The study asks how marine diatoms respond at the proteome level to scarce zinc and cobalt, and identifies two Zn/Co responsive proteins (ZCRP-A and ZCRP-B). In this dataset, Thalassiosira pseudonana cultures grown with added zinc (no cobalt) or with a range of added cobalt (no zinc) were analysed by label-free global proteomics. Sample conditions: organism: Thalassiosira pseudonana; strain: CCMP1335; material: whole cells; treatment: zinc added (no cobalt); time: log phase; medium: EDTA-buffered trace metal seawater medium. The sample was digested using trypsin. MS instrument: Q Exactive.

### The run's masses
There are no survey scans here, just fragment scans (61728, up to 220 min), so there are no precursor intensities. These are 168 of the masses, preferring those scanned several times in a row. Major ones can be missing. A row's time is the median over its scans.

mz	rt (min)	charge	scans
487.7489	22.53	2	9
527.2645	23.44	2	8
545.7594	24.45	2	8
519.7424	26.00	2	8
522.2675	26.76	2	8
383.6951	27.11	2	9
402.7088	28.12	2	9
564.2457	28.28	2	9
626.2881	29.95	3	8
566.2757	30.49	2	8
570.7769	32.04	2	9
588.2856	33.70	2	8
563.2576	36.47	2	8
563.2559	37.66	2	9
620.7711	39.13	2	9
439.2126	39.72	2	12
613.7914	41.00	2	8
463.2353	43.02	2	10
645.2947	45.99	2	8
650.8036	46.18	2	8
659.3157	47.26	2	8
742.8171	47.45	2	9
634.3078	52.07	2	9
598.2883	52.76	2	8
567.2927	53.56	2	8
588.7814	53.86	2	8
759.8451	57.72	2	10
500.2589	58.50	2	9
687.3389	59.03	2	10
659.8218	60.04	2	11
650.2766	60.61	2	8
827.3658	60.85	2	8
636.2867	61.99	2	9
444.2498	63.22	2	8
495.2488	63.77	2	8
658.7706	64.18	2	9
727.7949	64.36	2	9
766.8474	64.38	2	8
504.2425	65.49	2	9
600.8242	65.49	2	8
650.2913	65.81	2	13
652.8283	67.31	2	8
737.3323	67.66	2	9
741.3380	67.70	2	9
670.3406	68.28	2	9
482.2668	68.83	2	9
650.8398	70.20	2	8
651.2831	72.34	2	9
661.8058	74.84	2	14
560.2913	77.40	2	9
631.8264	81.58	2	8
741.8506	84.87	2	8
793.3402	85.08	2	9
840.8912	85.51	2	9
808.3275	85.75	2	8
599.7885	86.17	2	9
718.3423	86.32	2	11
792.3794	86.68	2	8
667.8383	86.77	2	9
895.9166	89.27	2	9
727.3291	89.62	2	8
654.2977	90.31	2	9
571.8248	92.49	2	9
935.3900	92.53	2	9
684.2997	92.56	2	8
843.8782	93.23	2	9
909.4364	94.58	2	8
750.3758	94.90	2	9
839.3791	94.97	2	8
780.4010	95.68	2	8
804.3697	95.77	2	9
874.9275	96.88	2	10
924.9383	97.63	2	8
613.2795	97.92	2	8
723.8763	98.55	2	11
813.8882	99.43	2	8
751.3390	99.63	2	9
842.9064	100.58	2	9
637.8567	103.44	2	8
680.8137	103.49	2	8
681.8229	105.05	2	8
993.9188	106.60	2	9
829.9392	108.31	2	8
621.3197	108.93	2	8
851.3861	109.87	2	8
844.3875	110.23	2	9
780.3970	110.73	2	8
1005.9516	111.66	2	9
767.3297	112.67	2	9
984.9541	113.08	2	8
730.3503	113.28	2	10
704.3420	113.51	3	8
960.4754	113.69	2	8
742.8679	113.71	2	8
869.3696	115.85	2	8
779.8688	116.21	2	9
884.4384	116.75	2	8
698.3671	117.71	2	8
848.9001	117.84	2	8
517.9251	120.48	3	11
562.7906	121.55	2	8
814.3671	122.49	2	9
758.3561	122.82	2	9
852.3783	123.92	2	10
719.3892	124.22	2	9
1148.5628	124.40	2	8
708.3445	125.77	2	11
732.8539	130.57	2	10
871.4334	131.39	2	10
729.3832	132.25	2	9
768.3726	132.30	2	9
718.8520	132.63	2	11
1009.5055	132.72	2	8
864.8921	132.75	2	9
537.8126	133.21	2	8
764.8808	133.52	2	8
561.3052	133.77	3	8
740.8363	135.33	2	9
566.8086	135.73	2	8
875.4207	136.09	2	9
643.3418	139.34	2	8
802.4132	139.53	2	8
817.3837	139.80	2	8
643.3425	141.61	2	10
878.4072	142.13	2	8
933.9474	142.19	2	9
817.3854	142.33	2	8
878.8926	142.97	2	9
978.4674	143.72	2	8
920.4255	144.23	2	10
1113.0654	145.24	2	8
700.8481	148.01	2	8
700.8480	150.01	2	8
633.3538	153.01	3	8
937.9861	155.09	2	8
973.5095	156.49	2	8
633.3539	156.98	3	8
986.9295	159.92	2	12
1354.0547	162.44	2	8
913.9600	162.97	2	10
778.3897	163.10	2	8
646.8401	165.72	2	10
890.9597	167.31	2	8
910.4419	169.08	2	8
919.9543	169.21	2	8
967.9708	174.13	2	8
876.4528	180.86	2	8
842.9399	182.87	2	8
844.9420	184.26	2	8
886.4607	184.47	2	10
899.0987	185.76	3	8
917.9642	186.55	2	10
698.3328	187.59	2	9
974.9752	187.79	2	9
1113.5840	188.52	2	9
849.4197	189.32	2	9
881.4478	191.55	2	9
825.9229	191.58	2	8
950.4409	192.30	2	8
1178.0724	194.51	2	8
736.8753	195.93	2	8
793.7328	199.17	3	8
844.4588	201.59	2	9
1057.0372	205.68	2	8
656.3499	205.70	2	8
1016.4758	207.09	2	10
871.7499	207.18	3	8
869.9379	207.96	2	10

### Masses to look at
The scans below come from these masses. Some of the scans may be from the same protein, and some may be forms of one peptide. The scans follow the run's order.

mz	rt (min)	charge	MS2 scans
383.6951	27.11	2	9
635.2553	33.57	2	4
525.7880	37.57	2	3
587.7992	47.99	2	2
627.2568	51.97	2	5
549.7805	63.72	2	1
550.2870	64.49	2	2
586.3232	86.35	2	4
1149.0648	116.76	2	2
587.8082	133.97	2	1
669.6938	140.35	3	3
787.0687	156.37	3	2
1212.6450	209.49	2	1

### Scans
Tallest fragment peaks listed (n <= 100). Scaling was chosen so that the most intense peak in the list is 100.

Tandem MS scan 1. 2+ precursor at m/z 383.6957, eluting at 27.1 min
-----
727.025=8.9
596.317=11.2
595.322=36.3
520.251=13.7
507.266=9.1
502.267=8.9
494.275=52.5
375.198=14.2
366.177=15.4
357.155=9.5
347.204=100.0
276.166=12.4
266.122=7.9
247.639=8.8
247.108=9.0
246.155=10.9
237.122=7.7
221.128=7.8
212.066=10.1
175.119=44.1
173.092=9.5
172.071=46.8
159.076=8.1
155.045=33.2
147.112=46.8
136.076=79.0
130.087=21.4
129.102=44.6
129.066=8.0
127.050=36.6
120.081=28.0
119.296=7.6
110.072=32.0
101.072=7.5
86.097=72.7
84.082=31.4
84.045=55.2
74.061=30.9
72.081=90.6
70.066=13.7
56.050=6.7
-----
Suggested sequence: GNTFATR
P(correct): 0.99
Fragment annotation:
74.061  Imm-T
120.081  Imm-F
155.045  b2-NH3
172.071  b2
175.119  y1
247.639  y4^2
276.166  y2
347.204  y3
494.275  y4
595.322  y5

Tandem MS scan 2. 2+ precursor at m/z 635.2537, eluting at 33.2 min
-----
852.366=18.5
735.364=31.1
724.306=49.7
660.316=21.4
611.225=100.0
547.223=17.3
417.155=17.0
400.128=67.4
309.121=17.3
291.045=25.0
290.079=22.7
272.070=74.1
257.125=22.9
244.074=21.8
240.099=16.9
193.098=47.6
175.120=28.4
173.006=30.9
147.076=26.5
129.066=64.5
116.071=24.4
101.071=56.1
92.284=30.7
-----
Suggested sequence: EC[Carbamidomethyl]QQIC[Carbamidomethyl]M[Oxidation]ER
P(correct): 0.99
Fragment annotation:
101.071  Imm-Q
175.120  y1
257.125  internal-QQ
272.070  b2-H2O
290.079  b2
400.128  b3-H2O
417.155  internal-C[Carbamidomethyl]QQ
547.223  y4-CH4SO
611.225  y4
724.306  y5
852.366  y6

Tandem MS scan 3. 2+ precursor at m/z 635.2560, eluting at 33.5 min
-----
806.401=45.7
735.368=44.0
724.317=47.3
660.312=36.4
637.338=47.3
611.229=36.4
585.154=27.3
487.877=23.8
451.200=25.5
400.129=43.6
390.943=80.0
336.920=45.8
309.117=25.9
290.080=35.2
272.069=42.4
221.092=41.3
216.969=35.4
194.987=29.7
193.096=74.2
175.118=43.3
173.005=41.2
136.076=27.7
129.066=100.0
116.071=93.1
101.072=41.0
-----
Same precursor as scan 2 and at about the same time. The peaks in common include scan 2's b2, y1, y4 and y5.
Suggested sequence: EC[Carbamidomethyl]QQIC[Carbamidomethyl]M[Oxidation]ER
P(correct): 0.99
Fragment annotation:
101.072  Imm-Q
175.118  y1
272.069  b2-H2O
290.080  b2
400.129  b3-H2O
451.200  y3
611.229  y4
660.312  y5-CH4SO
724.317  y5

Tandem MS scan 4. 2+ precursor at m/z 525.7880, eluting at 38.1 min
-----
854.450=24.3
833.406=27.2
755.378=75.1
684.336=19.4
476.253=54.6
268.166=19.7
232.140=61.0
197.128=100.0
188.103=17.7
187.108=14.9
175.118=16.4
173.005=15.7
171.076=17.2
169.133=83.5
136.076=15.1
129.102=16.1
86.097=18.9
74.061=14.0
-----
Suggested sequence: VPVAVTHDGR
P(correct): 0.99
Fragment annotation:
74.061  Imm-T
169.133  a2
175.118  y1
197.128  b2
232.140  y2
268.166  internal-PVA
476.253  y9^2
684.336  y6
755.378  y7
854.450  y8

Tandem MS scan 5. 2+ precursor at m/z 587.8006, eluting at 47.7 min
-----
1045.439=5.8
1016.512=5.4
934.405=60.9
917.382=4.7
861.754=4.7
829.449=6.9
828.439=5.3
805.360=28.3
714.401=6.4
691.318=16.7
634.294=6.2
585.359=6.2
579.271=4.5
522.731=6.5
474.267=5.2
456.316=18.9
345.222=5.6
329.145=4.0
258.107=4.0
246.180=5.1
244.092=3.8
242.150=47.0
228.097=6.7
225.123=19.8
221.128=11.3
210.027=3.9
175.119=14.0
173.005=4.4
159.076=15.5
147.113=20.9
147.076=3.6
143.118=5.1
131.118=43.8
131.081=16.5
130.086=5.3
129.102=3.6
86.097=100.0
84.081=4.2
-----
Suggested sequence: ASSTNEEPLVK
P(correct): 0.99
Fragment annotation:
84.081  Imm-K-NH3
86.097  Imm-L/I
129.102  y1-H2O
130.086  y1-NH3
131.081  a2
147.113  y1
159.076  b2
228.097  b3-H2O
246.180  y2
329.145  b4-H2O
456.316  y4
585.359  y5
714.401  y6
828.439  y7
1016.512  y9

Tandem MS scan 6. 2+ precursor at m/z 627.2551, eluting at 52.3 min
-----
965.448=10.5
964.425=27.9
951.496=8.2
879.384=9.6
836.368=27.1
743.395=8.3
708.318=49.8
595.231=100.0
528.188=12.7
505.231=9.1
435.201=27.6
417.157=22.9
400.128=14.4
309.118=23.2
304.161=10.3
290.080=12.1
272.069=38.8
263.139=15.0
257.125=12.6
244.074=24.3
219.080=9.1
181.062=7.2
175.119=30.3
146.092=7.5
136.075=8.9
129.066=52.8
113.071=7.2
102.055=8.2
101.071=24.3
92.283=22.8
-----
Compared with scan 2, the neutral mass is about 16.00 Da lighter. Shared peaks include scan 2's b2 and y1. Moved by the same mass: scan 2's y4 to 595.231, y5 to 708.318, y6 to 836.368.
Suggested sequence: EC[Carbamidomethyl]QQIC[Carbamidomethyl]MER
P(correct): 0.99
Fragment annotation:
101.071  Imm-Q
102.055  a1
175.119  y1
257.125  internal-QQ
272.069  b2-H2O
290.080  b2
304.161  y2
400.128  b3-H2O
417.157  internal-C[Carbamidomethyl]QQ
435.201  y3
528.188  b4-H2O
595.231  y4
708.318  y5
836.368  y6
964.425  y7

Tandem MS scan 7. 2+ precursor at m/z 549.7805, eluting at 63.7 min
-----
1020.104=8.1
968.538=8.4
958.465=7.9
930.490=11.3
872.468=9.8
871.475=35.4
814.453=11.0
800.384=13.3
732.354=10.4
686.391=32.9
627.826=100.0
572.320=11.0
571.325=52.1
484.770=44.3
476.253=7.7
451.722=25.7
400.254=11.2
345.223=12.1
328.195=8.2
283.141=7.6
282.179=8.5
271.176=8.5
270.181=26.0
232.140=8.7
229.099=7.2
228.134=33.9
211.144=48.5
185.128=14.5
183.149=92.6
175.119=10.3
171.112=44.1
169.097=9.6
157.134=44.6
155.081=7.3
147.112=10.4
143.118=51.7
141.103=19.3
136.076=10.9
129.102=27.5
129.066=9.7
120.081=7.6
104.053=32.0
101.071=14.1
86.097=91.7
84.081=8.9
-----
Suggested sequence: GLGAGGDPEIGR
P(correct): 0.99
Fragment annotation:
86.097  Imm-L/I
143.118  a2
171.112  b2
175.119  y1
228.134  b3
232.140  y2
328.195  y3-NH3
345.223  y3
571.325  y5
800.384  y8

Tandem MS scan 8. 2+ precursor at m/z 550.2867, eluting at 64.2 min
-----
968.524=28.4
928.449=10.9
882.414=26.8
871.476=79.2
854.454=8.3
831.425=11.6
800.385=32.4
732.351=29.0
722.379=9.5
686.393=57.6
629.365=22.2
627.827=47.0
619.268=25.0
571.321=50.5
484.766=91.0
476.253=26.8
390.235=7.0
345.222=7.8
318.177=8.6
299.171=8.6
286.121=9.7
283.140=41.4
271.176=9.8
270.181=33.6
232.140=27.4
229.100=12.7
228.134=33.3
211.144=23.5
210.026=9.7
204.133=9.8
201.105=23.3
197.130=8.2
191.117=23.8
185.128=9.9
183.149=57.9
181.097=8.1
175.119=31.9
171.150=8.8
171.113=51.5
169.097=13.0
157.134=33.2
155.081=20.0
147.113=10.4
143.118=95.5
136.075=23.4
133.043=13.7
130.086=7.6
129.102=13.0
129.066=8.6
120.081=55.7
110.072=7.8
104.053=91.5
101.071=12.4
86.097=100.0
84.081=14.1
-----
Suggested sequence: GLGAGGDPEIGR as its M+1 isotope
P(correct): 0.90
Fragment annotation:
86.097  Imm-L/I
143.118  a2
171.113  b2
175.119  y1
228.134  b3
232.140  y2
271.176  a4
299.171  b4
345.222  y3
571.321  y5
800.385  y8
928.449  y10

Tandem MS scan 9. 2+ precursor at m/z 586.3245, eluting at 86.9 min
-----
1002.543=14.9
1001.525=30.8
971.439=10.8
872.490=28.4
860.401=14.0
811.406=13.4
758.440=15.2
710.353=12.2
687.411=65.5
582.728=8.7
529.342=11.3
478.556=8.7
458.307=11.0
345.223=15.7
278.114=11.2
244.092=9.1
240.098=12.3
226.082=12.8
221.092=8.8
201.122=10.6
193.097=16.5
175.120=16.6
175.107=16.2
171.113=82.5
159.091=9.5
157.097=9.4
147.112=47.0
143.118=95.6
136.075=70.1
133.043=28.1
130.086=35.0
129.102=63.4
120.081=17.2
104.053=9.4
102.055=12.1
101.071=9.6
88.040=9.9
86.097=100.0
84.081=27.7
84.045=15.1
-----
Suggested sequence: AVENAGTALGLR
P(correct): 0.99
Fragment annotation:
84.045  Imm-E-H2O
86.097  Imm-L/I
102.055  Imm-E
143.118  a2
171.113  b2
175.120  y1
226.082  internal-EN-H2O
244.092  internal-EN
345.223  y3
458.307  y4
529.342  y5
687.411  y7
758.440  y8
872.490  y9
1001.525  y10

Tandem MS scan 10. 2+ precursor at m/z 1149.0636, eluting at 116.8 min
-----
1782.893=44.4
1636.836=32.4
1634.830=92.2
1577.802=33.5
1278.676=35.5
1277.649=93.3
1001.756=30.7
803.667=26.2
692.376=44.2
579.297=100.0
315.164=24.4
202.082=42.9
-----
Suggested sequence: SNINSFGATQGGQITEITTTEK
P(correct): 0.90
Fragment annotation:
202.082  b2
315.164  b3
579.297  y5
692.376  y6
1277.649  y12
1577.802  y15
1634.830  y16

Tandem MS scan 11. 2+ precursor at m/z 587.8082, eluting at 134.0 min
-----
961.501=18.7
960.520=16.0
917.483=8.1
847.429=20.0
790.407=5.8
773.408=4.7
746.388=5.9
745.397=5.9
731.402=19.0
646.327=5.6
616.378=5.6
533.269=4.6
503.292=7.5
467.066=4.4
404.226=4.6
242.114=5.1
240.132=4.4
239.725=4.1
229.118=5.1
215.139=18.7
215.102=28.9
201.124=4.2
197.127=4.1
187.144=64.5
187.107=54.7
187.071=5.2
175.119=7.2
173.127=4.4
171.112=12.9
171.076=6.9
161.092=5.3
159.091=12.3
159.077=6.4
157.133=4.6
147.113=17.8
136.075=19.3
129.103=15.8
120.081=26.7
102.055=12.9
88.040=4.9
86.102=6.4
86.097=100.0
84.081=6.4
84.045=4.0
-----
Suggested sequence: DVIGSAVEWAK
P(correct): 0.99
Fragment annotation:
84.045  Imm-E-H2O
84.081  Imm-K-NH3
86.097  Imm-L/I
88.040  a1
102.055  Imm-E
129.103  y1-H2O
147.113  y1
159.077  internal-SA
159.091  Imm-W
171.112  internal-IG
187.107  a2
201.124  y2-NH3
215.102  b2
229.118  internal-VE
404.226  y3
533.269  y4
790.407  y7
847.429  y8
960.520  y9

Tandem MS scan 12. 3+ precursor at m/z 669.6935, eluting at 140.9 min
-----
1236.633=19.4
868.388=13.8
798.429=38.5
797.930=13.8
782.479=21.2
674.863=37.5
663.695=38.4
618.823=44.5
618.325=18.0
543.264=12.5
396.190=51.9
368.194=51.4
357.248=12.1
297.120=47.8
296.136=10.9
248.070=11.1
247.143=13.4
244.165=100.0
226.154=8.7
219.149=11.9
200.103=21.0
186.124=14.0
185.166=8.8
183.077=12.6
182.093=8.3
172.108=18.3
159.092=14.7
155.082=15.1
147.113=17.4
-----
Suggested sequence: QANVFVIGSGDHPQVTLPK
P(correct): 0.90
Fragment annotation:
147.113  y1
172.108  a2
182.093  b2-H2O
183.077  b2-NH3
200.103  b2
219.149  internal-VF-CO
226.154  y2-H2O
244.165  y2
247.143  internal-VF
296.136  b3-H2O
297.120  b3-NH3
357.248  y3
396.190  b4-NH3
543.264  b5-NH3
618.325  y12^2
663.695  parent-H2O^3
674.863  y13^2
782.479  y7
797.930  y15^2

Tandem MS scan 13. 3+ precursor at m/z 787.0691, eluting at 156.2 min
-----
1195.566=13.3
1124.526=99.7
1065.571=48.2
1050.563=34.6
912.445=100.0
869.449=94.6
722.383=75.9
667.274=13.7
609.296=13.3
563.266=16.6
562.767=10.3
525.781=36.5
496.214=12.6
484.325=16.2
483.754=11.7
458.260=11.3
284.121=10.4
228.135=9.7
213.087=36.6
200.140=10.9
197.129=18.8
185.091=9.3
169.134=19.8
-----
Suggested sequence: THQELIFPVVAPDPENNPDVK
P(correct): 0.99
Fragment annotation:
169.134  internal-PV-CO
185.091  internal-PD-CO
197.129  internal-PV
213.087  internal-PD
284.121  internal-APD
458.260  y4
483.754  b8^2
496.214  b4
562.767  y10^2
609.296  b5
722.383  b6
869.449  b7
912.445  y8
1065.571  b9
1124.526  y10
1195.566  y11

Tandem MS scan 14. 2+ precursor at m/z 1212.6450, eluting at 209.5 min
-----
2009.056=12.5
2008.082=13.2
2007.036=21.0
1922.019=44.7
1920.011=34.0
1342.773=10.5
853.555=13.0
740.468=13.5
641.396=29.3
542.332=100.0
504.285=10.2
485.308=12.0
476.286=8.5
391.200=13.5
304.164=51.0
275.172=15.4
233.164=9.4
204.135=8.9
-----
Suggested sequence: GVFISPYSTEFDNILVVGPIAGK as its M+1 isotope
P(correct): 0.99
Fragment annotation:
204.135  y2
275.172  y3
304.164  b3
476.286  a5
485.308  y5
504.285  b5
542.332  y6
641.396  y7
740.468  y8
853.555  y9
1342.773  y13
1920.011  y18
2007.036  y19

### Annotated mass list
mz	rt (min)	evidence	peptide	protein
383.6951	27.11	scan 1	GNTFATR	RS4
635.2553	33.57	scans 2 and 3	EC[Carbamidomethyl]QQIC[Carbamidomethyl]M[Oxidation]ER	RS4
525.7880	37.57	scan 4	VPVAVTHDGR	RS4
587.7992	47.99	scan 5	ASSTNEEPLVK	GDCT
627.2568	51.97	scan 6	EC[Carbamidomethyl]QQIC[Carbamidomethyl]MER	RS4
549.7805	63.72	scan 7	GLGAGGDPEIGR	Plastid division protein FtsZ (B5YNW2)
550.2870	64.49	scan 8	GLGAGGDPEIGR as its M+1 isotope	Plastid division protein FtsZ (B5YNW2)
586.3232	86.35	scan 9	AVENAGTALGLR	PSA3
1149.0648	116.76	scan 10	SNINSFGATQGGQITEITTTEK	petA
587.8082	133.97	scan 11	DVIGSAVEWAK	PSA3
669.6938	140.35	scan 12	QANVFVIGSGDHPQVTLPK	RS4
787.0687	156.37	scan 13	THQELIFPVVAPDPENNPDVK	petA
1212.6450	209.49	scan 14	GVFISPYSTEFDNILVVGPIAGK as its M+1 isotope	petA

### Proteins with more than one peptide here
- Scans 1, 2, 3, 4, 6 and 12: 4 peptides of 40S ribosomal protein S4 (RS4, B8BVV7, Thalassiosira pseudonana). These scans cover residues 60-68, 136-145 and 215-240 of its 261 residues.
- Scans 9 and 11: 2 peptides of Proteasome subunit alpha type (PSA3, B8BSH2, Thalassiosira pseudonana). These scans cover residues 30-41 and 246-256 of its 274 residues.
- Scans 10, 13 and 14: 3 peptides of Cytochrome f (petA, A0T0R9, Thalassiosira pseudonana). These scans cover residues 129-172 and 196-217 of its 314 residues.